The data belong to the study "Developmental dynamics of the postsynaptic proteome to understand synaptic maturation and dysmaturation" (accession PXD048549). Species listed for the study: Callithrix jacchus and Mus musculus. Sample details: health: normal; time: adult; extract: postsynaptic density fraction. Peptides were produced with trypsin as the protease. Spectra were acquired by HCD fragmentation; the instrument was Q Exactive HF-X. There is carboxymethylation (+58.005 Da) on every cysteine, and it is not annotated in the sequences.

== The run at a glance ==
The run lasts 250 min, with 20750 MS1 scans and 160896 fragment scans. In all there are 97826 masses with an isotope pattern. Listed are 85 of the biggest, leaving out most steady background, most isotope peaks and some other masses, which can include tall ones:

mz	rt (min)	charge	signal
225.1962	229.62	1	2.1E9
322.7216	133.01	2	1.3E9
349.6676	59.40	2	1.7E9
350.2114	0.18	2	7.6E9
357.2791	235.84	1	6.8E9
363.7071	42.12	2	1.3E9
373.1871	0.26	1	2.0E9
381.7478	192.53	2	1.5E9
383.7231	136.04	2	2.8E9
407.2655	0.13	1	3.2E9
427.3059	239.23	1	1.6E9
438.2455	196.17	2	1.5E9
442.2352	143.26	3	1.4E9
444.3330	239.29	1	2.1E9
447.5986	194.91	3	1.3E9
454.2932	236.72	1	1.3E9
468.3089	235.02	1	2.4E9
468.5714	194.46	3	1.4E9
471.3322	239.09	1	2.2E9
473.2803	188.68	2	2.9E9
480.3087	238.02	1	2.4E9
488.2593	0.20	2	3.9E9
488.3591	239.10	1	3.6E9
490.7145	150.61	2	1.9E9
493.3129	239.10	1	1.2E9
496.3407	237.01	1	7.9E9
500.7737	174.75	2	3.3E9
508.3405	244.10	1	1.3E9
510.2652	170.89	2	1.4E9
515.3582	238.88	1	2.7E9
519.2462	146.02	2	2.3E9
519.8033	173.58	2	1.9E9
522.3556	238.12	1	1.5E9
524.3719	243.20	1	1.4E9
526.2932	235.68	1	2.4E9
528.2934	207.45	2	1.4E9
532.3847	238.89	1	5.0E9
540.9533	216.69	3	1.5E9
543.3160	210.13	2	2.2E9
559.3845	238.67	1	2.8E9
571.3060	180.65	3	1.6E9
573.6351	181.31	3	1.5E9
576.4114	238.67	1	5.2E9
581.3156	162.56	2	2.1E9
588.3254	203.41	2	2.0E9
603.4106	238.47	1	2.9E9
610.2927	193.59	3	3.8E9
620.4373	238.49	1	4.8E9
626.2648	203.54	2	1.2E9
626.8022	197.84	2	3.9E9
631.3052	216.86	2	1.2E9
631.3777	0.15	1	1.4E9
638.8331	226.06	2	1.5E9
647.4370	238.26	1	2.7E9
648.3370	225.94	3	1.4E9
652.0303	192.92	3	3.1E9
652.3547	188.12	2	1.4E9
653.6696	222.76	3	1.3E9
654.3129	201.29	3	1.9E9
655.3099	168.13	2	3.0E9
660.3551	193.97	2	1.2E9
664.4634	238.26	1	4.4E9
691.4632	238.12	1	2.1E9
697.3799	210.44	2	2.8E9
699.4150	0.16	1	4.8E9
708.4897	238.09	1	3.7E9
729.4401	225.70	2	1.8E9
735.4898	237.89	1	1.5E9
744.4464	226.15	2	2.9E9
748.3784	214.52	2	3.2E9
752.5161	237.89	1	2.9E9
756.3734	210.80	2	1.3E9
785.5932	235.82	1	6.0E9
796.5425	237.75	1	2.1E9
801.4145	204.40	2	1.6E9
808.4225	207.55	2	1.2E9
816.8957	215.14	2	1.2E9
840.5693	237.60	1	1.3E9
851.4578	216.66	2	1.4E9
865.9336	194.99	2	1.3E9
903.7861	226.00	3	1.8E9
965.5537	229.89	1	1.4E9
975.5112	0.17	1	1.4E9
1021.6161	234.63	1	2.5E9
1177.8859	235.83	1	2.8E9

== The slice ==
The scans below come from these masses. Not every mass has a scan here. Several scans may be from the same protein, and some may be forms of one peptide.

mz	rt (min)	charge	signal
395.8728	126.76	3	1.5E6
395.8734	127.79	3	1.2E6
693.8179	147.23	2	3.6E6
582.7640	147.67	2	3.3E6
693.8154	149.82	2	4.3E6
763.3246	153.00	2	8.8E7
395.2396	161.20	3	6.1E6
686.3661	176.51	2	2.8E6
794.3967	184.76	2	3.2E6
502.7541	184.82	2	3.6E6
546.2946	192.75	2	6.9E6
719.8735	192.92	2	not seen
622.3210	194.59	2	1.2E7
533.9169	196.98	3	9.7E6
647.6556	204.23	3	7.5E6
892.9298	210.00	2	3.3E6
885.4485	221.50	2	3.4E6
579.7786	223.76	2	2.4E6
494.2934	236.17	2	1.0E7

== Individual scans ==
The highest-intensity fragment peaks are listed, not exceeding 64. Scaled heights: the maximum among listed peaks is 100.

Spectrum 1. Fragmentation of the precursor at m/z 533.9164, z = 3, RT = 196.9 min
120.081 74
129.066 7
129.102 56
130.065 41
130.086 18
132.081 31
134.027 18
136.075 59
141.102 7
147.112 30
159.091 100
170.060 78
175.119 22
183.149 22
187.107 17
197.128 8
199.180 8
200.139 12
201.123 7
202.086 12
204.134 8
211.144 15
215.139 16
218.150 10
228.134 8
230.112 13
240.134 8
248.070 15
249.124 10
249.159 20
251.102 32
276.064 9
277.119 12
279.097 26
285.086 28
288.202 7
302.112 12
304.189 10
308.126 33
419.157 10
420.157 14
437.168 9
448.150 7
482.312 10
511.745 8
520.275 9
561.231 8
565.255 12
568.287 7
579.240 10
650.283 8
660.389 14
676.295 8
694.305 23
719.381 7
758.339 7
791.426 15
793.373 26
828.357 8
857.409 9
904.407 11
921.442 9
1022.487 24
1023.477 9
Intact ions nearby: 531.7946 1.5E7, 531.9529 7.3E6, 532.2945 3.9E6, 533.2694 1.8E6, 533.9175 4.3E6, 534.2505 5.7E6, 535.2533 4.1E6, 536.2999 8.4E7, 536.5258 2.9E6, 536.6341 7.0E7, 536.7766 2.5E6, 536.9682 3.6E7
Annotated peaks: y1+ 147.112, y2+ 308.126, y3+ 437.168, y5+ 694.305, y6+ 793.373, y8+ 1022.487, y8++ 511.745, y9++ 568.287, b2+ 302.112, y1-H2O+ 129.102, y1-NH3+ 130.086, y3-H2O+ 419.157, y5-H2O+ 676.295, y7-NH3+ 904.407, imm(Y) 136.075, imm(W) 159.091
Call: WDYLTQVEKECK
Confidence: confident
Lower-ranked matches: n/a

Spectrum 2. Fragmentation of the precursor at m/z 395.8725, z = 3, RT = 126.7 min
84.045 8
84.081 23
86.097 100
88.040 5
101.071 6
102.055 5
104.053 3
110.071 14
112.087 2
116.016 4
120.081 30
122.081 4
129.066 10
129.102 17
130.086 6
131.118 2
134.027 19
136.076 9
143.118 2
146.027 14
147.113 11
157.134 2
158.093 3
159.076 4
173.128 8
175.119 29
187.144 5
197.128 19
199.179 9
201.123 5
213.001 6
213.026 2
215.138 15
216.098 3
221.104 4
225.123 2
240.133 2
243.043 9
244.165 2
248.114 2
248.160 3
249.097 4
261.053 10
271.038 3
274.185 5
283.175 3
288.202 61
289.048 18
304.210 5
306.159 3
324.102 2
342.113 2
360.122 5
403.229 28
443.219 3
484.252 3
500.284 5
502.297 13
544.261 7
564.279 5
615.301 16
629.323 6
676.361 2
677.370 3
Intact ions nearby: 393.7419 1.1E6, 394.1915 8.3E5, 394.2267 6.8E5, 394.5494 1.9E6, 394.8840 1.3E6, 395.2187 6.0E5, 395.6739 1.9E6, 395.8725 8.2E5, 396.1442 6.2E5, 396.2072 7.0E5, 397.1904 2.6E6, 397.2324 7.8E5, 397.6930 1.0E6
Annotated peaks: y1+ 175.119, y2+ 306.159, y3+ 443.219, y4+ 544.261, y5+ 615.301, y1-NH3+ 158.093, b2-H2O+ 225.123, a1+ 102.055, a2+ 215.138, AGS internal 216.098, imm(E-H2O) 84.045, imm(L/I) 86.097, imm(M) 104.053, imm(H) 110.071, imm(R-NH3) 112.087
Call: EIAGSIATHMR
Confidence: confident
Lower-ranked matches: n/a

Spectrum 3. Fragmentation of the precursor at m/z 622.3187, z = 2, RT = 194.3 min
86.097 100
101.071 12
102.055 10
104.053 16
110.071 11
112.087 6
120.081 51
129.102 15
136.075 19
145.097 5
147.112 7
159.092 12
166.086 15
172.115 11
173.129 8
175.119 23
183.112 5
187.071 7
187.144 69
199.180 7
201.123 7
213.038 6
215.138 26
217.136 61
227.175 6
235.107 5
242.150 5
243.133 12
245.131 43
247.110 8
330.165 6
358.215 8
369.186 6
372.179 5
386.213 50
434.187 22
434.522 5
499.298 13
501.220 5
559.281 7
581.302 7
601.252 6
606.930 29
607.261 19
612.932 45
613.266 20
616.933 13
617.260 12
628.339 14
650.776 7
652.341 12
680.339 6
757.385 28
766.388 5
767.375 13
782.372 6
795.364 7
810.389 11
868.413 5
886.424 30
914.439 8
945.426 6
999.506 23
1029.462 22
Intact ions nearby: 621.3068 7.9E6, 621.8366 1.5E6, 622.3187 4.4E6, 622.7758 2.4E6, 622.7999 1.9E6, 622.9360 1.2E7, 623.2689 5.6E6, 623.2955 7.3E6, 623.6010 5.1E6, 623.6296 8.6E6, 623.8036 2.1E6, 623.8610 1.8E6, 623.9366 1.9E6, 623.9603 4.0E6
Annotated peaks: y1+ 175.119, y4+ 386.213, y5+ 499.298, y6+ 628.339, y7+ 757.385, y8+ 886.424, y9+ 999.506, b2+ 245.131, b3+ 358.215, y4-NH3+ 369.186, y8-H2O+ 868.413, a2+ 217.136, LEE internal 372.179, LEEE internal 501.220, imm(L/I) 86.097, imm(E) 102.055, imm(M) 104.053, imm(R-NH3) 112.087
Call: MLLEEEIPGGR
Confidence: confident
Lower-ranked matches: n/a

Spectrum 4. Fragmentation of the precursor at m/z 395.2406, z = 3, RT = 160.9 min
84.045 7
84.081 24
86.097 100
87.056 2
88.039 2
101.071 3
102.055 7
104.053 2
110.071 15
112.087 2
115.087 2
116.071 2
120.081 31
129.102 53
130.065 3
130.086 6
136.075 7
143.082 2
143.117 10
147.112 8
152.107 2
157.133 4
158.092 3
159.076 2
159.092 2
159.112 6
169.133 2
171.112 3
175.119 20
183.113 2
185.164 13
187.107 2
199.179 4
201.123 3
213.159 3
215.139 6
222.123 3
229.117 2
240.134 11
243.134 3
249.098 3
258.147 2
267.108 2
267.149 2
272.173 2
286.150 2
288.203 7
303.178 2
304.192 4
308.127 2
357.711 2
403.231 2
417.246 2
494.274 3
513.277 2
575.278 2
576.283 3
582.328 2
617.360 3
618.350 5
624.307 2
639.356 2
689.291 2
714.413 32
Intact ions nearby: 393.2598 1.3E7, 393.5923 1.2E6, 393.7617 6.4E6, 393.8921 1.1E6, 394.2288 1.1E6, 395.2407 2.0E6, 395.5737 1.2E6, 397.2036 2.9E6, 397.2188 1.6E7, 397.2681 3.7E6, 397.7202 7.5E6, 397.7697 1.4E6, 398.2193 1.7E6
Annotated peaks: y1+ 175.119, y2+ 288.203, y3+ 417.246, y5+ 617.360, y6+ 714.413, y6++ 357.711, b2+ 213.159, y1-NH3+ 158.092, a2+ 185.164, imm(E-H2O) 84.045, imm(K-NH3) 84.081, imm(L/I) 86.097, imm(E) 102.055, imm(R-NH3) 112.087
Call: VLEKPSLELR
Confidence: confident
Lower-ranked matches: n/a

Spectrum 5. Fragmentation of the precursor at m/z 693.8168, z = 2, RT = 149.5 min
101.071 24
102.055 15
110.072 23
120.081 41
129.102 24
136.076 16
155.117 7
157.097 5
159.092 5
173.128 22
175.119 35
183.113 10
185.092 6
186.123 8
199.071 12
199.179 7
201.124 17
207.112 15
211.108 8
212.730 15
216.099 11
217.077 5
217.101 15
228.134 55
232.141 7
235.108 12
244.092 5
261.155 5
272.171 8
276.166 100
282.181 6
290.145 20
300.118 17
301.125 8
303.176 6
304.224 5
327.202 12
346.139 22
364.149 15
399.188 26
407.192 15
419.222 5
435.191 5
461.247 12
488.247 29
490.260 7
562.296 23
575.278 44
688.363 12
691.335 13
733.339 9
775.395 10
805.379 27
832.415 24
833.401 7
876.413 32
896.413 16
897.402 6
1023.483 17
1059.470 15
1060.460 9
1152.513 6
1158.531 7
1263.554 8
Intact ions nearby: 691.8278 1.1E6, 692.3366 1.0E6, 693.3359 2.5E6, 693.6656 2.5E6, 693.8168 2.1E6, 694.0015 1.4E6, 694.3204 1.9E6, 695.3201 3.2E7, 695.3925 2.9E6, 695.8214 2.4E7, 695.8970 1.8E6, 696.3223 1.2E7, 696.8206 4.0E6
Annotated peaks: y1+ 175.119, y2+ 232.141, y3+ 303.176, y5+ 461.247, y6+ 562.296, y7+ 691.335, y8+ 805.379, y9+ 876.413, y10+ 1023.483, y11+ 1152.513, b2+ 235.108, b3+ 364.149, b2-H2O+ 217.101, b3-H2O+ 346.139, a2+ 207.112, imm(E) 102.055, imm(F) 120.081
Call: FSEFANETGTAGR
Confidence: confident
Lower-ranked matches: n/a

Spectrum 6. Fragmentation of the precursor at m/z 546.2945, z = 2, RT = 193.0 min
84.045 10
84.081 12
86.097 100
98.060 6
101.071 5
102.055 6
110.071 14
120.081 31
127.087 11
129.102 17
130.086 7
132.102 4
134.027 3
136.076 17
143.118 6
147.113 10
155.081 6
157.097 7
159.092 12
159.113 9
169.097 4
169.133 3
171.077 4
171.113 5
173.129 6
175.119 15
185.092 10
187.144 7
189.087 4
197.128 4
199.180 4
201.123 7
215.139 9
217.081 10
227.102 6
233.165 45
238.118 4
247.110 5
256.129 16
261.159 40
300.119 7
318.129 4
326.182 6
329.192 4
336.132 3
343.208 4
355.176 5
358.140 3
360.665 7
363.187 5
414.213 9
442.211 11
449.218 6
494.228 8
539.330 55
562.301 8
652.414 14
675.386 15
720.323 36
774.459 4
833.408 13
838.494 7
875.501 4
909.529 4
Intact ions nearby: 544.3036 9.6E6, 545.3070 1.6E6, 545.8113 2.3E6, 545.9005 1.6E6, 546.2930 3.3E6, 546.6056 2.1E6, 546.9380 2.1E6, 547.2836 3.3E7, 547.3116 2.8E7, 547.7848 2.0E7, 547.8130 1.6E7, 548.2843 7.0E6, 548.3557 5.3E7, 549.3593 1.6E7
Annotated peaks: y1+ 175.119, y2+ 336.132, y3+ 449.218, y4+ 562.301, y5+ 675.386, y6+ 774.459, y7+ 875.501, b2+ 217.081, b3+ 318.129, b3-H2O+ 300.119, a2+ 189.087, imm(L/I) 86.097
Call: TDTVLILCR
Confidence: leaning
Lower-ranked matches: TDTVIILCR [doubtful]
The I/L forms fit the peaks equally well.
Likely interfering peptide: IFLPEMSEK/2 at m/z 547.28, with y1+ 147.113, b2+ 261.159, y3+ 363.187, y4+ 494.228, y6+ 720.323, y7+ 833.408

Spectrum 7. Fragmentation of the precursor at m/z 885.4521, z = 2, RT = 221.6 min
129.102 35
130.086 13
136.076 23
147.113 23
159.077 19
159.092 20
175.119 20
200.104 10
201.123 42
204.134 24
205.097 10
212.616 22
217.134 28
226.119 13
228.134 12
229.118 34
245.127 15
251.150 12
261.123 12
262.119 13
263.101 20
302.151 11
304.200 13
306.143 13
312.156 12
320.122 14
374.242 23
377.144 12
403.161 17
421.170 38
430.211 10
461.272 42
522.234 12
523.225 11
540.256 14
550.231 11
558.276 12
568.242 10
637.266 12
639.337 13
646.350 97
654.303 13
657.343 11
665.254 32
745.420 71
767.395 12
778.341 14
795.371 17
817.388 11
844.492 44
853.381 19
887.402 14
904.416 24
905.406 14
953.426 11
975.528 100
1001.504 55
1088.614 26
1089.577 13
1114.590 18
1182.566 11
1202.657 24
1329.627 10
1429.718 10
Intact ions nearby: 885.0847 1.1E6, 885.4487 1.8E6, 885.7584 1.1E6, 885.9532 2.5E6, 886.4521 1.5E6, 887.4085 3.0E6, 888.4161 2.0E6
Annotated peaks: y1+ 147.113, y2+ 204.134, y4+ 374.242, y5+ 461.272, y7+ 646.350, y8+ 745.420, y9+ 844.492, y10+ 975.528, y11+ 1088.614, y12+ 1202.657, b2+ 159.077, b3+ 306.143, b4+ 421.170, b5+ 568.242, b7+ 795.371, y1-H2O+ 129.102, y1-NH3+ 130.086, b4-H2O+ 403.161, b5-H2O+ 550.231, b6-NH3+ 665.254, b7-NH3+ 778.341, GF internal 205.097, NI internal 228.134, FN internal 262.119, FD internal 263.101, GFD internal 320.122, DFN internal 377.144
Call: TGFDFNIMVVGQSGLGK
Confidence: confident
Lower-ranked matches: n/a

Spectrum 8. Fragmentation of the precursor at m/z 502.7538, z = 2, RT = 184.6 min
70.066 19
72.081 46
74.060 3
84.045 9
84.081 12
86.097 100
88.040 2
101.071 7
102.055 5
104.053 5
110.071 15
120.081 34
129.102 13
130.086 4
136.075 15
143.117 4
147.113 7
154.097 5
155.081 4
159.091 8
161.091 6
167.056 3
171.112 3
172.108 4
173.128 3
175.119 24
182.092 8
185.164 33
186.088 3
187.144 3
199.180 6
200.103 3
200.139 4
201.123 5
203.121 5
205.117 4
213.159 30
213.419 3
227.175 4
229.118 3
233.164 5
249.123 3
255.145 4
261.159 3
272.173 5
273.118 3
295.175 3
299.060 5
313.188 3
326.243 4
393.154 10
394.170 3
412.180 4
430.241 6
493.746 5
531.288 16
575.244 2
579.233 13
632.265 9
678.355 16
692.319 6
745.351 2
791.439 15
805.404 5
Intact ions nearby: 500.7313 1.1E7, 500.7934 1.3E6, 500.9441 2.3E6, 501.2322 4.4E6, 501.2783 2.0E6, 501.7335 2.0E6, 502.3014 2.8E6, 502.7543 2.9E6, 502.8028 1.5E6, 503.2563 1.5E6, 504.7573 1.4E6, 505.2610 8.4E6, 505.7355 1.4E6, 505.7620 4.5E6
Annotated peaks: y1+ 175.119, y3+ 393.154, y4+ 579.233, y5+ 692.319, y6+ 805.404, b2+ 200.103, b3+ 313.188, b2-H2O+ 182.092, b3-H2O+ 295.175, a1+ 101.071, a2+ 172.108, p-H2O++ 493.746, imm(Q-NH3) 84.045, imm(L/I) 86.097, imm(W) 159.091
Call: QALLWGCR
Confidence: confident
Lower-ranked matches: n/a
Likely interfering peptide: VLLFTASPR/2 at m/z 502.30, with b2+ 213.159, y2+ 272.173, b3+ 326.243, y4+ 430.241, y5+ 531.288, y6+ 678.355, y7+ 791.439

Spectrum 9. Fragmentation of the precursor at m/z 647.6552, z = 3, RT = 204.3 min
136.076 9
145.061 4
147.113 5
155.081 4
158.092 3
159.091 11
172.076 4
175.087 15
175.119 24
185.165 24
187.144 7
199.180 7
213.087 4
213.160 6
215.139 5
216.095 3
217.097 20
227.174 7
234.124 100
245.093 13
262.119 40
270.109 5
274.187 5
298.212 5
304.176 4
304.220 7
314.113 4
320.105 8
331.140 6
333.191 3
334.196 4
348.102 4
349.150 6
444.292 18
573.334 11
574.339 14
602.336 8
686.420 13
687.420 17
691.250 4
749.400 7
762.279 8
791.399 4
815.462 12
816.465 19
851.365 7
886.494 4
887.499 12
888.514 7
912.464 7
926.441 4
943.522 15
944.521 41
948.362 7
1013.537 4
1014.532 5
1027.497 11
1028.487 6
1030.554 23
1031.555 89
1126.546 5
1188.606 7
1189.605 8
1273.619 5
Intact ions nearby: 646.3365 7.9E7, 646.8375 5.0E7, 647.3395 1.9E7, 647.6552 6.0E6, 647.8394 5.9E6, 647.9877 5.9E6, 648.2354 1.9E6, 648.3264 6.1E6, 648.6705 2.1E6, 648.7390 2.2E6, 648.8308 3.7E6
Annotated peaks: y1+ 175.119, y5+ 602.336, y6+ 749.400, y7+ 912.464, y8+ 1027.497, y9+ 1126.546, y10+ 1273.619, b2+ 213.160, y1-NH3+ 158.092, a2+ 185.165, imm(Y) 136.076
Call: LVGPDGEFVDYFGQNKR
Confidence: fairly confident
Lower-ranked matches: n/a

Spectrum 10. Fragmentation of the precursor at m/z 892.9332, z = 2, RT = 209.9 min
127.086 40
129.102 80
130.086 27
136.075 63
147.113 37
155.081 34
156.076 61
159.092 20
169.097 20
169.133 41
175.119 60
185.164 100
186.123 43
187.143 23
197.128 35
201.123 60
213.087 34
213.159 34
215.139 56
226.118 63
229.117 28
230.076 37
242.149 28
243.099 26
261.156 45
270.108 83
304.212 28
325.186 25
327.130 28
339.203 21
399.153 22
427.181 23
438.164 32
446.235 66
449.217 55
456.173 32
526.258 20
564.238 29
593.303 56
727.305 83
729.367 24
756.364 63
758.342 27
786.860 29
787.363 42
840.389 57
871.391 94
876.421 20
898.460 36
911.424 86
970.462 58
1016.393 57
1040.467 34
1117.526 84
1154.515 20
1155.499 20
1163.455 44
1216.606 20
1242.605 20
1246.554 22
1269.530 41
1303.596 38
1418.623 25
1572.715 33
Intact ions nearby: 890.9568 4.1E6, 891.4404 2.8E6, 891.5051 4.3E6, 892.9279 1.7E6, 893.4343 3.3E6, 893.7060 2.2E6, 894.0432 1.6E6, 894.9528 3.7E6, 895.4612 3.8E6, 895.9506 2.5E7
Against scan 9, this peptide measures about 156.09 Da lighter. Recurring here: that scan's b2+. Moved by the same mass: that scan's y5+ to 446.235 (y4+ here), y6+ to 593.303 (y5+ here), y7+ to 756.364 (y6+ here), y8+ to 871.391 (y7+ here), y9+ to 970.462 (y8+ here).
Annotated peaks: y1+ 147.113, y2+ 261.156, y4+ 446.235, y5+ 593.303, y6+ 756.364, y7+ 871.391, y8+ 970.462, y9+ 1117.526, y11+ 1303.596, y12+ 1418.623, y13++ 758.342, y14++ 786.860, b2+ 213.159, y1-H2O+ 129.102, y1-NH3+ 130.086, a2+ 185.164, GPD internal 270.108, GPDG internal 327.130, PDGE internal 399.153, imm(Y) 136.075, y14++ M+1 787.363
Call: LVGPDGEFVDYFGQNK
Confidence: confident
Lower-ranked matches: n/a

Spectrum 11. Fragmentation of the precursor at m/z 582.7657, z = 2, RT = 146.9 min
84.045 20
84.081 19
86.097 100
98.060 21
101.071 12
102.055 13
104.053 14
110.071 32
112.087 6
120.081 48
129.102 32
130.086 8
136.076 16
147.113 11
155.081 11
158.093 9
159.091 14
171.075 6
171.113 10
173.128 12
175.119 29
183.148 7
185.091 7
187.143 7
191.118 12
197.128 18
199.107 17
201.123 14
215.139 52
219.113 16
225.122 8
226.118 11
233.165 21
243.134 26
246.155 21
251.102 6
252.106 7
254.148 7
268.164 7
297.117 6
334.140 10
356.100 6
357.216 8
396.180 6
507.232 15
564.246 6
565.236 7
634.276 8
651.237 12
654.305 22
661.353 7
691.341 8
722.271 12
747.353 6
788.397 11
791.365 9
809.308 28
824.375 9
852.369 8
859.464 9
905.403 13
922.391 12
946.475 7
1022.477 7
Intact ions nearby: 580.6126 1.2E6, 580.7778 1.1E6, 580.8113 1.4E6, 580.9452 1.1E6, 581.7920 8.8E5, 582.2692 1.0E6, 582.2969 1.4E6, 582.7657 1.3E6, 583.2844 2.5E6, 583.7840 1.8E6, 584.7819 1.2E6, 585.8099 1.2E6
Annotated peaks: y1+ 175.119, y2+ 246.155, y5+ 651.237, y6+ 722.271, y7+ 809.308, y8+ 922.391, b2+ 243.134, y1-NH3+ 158.093, b2-H2O+ 225.122, a1+ 102.055, a2+ 215.139, imm(E-H2O) 84.045, imm(L/I) 86.097, imm(R-NH3) 112.087
Call: ELLSACEDAR
Confidence: confident
Lower-ranked matches: n/a

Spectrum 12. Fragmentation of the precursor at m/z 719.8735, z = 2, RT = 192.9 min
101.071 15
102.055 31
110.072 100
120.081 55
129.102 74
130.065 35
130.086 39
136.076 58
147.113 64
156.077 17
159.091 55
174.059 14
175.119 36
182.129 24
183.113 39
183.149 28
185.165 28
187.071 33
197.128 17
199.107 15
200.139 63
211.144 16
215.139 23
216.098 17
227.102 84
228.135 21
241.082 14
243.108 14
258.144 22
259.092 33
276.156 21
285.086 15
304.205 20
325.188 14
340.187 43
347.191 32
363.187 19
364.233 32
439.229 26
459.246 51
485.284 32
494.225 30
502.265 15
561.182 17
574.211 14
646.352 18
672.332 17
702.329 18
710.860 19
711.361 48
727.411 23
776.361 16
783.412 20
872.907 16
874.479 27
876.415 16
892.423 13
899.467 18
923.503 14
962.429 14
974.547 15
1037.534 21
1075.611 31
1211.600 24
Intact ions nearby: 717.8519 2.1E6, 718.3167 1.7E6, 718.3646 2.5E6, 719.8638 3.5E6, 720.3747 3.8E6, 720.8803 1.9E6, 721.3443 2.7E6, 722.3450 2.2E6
Annotated peaks: y1+ 147.113, y2+ 276.156, y3+ 347.191, y5+ 646.352, y6+ 783.412, y10+ 1211.600, b2+ 228.135, y1-H2O+ 129.102, y1-NH3+ 130.086, y2-H2O+ 258.144, b7-NH3+ 776.361, b8-NH3+ 962.429, a1+ 101.071, a2+ 200.139, p-H2O++ 710.860, p-NH3++ 711.361, imm(E) 102.055, imm(H) 110.072, imm(W) 159.091
Call: QVGELEHWIAEK
Confidence: confident
Lower-ranked matches: n/a

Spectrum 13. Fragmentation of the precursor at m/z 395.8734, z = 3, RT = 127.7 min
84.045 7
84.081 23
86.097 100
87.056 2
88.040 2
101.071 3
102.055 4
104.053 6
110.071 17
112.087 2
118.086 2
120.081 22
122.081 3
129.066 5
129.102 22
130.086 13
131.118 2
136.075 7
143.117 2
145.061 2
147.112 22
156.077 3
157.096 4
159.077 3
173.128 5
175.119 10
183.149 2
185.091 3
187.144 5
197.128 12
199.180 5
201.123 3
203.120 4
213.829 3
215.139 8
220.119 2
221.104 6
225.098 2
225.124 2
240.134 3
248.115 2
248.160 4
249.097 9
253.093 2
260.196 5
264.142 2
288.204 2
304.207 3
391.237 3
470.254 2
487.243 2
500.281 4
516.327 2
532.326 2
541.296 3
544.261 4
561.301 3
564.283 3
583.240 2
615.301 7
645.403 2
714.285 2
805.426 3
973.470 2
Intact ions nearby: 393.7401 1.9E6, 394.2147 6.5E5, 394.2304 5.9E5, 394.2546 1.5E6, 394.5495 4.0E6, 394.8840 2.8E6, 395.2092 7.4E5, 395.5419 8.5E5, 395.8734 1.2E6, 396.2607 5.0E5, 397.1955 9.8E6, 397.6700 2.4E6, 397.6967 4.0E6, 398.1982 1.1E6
Same precursor as scan 2. The peaks in common include scan 2's y1+, y4+ and y5+.
Annotated peaks: y1+ 175.119, y4+ 544.261, y5+ 615.301, b2-H2O+ 225.124, a1+ 102.055, a2+ 215.139, imm(E-H2O) 84.045, imm(L/I) 86.097, imm(M) 104.053, imm(H) 110.071, imm(R-NH3) 112.087
Call: EIAGSIATHMR
Confidence: tentative
Lower-ranked matches: SHRREEPFK [doubtful]
More than one sequence is compatible with the scan.

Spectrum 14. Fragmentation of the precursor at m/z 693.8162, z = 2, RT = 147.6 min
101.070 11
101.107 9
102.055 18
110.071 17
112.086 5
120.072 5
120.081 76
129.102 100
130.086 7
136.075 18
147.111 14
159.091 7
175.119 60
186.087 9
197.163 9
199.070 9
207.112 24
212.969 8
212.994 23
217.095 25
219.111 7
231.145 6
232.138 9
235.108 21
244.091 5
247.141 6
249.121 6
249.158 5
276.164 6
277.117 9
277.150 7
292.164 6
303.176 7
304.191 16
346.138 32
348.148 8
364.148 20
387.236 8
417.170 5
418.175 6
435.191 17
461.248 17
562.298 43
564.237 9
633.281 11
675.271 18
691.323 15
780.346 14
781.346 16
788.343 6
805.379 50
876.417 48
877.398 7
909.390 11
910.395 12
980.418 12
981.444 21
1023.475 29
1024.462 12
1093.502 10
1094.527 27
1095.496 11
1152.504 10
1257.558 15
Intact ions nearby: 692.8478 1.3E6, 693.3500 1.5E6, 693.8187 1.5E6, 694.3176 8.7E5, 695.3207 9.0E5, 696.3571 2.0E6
Same precursor as scan 5, but 2 min earlier. Shared peaks include scan 5's y1+, y2+, y3+, y5+, y6+, y8+, y9+ and y10+.
Annotated peaks: y1+ 175.119, y2+ 232.138, y3+ 303.176, y5+ 461.248, y6+ 562.298, y8+ 805.379, y9+ 876.417, y10+ 1023.475, b2+ 235.108, b3+ 364.148, y8-NH3+ 788.343, b2-H2O+ 217.095, b3-H2O+ 346.138, b5-H2O+ 564.237, a2+ 207.112, AN internal 186.087, FA internal 219.111, NE internal 244.091, EF-CO internal 249.121, EF internal 277.117, imm(E) 102.055, imm(R-NH3) 112.086, imm(F) 120.081
Call: FSEFANETGTAGR
Confidence: confident
Lower-ranked matches: n/a

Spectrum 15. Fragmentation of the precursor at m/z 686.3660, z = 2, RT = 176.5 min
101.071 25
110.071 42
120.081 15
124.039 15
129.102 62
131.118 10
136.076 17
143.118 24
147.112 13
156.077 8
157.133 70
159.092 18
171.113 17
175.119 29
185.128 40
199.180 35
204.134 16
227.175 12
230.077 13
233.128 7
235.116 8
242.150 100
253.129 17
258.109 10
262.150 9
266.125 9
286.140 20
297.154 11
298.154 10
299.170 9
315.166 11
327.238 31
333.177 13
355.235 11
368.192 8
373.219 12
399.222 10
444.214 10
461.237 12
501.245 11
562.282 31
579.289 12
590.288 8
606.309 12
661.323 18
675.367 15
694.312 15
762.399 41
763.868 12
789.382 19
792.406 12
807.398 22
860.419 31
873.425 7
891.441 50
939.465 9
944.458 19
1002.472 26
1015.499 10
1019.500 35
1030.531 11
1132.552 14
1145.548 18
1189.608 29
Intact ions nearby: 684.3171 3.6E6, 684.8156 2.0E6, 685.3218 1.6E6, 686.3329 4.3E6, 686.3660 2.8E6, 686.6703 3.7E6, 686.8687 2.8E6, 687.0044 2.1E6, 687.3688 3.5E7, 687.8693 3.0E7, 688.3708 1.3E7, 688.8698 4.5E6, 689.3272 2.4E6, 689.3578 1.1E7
Annotated peaks: y1+ 175.119, y2+ 262.150, y5+ 590.288, y6+ 661.323, y7+ 789.382, y8+ 860.419, y10+ 1030.531, y11+ 1145.548, b2+ 227.175, b4+ 399.222, y4-H2O+ 444.214, a2+ 199.180, imm(Q) 101.071
Call: LLDGLAQAQAESR
Confidence: confident
Lower-ranked matches: n/a

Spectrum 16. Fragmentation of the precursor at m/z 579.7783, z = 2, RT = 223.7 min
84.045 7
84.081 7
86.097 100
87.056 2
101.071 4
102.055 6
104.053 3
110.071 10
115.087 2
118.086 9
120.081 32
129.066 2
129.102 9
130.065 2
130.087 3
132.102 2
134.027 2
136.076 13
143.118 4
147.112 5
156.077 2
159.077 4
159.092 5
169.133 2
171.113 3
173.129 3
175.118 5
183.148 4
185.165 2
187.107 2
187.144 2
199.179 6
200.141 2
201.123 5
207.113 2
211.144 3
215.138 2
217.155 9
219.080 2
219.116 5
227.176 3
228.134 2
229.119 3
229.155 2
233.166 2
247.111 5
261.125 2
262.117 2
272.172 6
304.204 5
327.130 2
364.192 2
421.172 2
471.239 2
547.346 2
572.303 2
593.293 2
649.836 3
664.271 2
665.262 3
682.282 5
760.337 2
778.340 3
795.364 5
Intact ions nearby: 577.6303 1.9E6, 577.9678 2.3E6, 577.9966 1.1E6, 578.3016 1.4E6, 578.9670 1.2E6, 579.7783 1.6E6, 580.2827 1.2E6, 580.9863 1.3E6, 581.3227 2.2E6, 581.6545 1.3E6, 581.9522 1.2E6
Against scan 7, this peptide measures about 611.35 Da lighter. The peaks in common include that scan's b2+, b4+ and b7+.
Annotated peaks: y1+ 118.086, y2+ 217.155, y3+ 364.192, b2+ 159.077, b4+ 421.172, b6+ 682.282, b7+ 795.364, b6-H2O+ 664.271, b6-NH3+ 665.262, b7-NH3+ 778.340, NI-CO internal 200.141, M(ox)V-CO internal 219.116, NI internal 228.134, M(ox)V internal 247.111, IM(ox) internal 261.125, FN internal 262.117, imm(L/I) 86.097, imm(N) 87.056, imm(M) 104.053, imm(F) 120.081
Call: TGFDFNIM(ox)VV
Confidence: fairly confident
Lower-ranked matches: n/a

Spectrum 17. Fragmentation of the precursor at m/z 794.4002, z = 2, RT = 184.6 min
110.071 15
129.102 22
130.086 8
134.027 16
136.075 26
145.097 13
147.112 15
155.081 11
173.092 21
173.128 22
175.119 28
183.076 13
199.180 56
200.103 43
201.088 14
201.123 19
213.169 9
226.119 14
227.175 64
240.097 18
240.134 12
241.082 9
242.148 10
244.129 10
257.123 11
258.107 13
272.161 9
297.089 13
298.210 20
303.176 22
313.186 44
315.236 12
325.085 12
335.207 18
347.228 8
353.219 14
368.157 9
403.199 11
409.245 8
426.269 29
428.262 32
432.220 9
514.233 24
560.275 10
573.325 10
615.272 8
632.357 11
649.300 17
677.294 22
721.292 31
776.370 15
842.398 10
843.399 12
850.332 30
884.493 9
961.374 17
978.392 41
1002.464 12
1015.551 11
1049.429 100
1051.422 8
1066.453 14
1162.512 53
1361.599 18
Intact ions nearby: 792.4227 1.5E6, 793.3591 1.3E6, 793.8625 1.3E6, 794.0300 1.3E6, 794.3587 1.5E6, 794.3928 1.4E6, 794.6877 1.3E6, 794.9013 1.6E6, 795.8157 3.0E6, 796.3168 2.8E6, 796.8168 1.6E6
Annotated peaks: y1+ 175.119, y2+ 303.176, y3+ 432.220, y4+ 560.275, y5+ 721.292, y6+ 850.332, y7+ 978.392, y8+ 1049.429, y9+ 1162.512, y11+ 1361.599, b2+ 227.175, b3+ 298.210, b4+ 426.269, y7-NH3+ 961.374, b4-NH3+ 409.245, a2+ 199.180, AQ internal 200.103, QE-H2O internal 240.097, QL internal 242.148, QE internal 258.107, LAQ internal 313.186
Call: LLAQLAQECQEQR
Confidence: fairly confident
Lower-ranked matches: n/a

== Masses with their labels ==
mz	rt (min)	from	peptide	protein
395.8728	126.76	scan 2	EIAGSIATHMR	SCO1
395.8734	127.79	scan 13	EIAGSIATHMR (uncertain)	SCO1, if the peptide is right
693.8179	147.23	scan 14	FSEFANETGTAGR	SPTBN4
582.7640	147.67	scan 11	ELLSACEDAR	SPTBN4
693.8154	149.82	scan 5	FSEFANETGTAGR	SPTBN4
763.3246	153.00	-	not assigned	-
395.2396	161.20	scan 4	VLEKPSLELR	PLCB3
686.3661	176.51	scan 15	LLDGLAQAQAESR	PLCB3
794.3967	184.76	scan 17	LLAQLAQECQEQR	PLCB3
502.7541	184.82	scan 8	QALLWGCR	PLCB3
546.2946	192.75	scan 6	TDTVLILCR (I or L uncertain)	CACYBP
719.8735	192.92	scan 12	QVGELEHWIAEK	SPTBN4
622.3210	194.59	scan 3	MLLEEEIPGGR	ABI2
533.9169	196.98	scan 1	WDYLTQVEKECK	CACYBP
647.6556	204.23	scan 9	LVGPDGEFVDYFGQNKR	SCO1
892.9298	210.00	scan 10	LVGPDGEFVDYFGQNK	SCO1
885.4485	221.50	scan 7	TGFDFNIMVVGQSGLGK	SEPTIN3
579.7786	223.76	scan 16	TGFDFNIM(ox)VV	SEPTIN3
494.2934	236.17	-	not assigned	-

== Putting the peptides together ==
- Scans 1 and 6: 2 peptides of Calcyclin-binding protein (CACYBP, U3B8Y1). These scans cover residues 147-155 and 163-174 of its 228 residues.
- Scans 2, 9 and 10: 3 peptides of Synthesis of cytochrome C oxidase 1 (SCO1, A0A8J8Y5X2). These scans cover residues 309-325 and 328-338 of its 344 residues. Scan 13 may belong here too.
- Scans 4, 8, 15 and 17: 4 peptides of 1-phosphatidylinositol 4,5-bisphosphate phosphodiesterase (PLCB3, U3BBD1). These scans cover residues 352-359, 526-535, 992-1004 and 1167-1179 of its 1233 residues.
- Scans 5, 11, 12 and 14: 3 peptides of Spectrin beta chain, non-erythrocytic 4 isoform sigma5 (SPTBN4, U3F468). These scans cover residues 411-422, 445-457 and 602-611 of its 678 residues.
- Scans 7 and 16: 2 peptides of Neuronal-specific septin-3 (SEPTIN3, A0A2R8P316). These scans cover residues 549-565 of its 849 residues.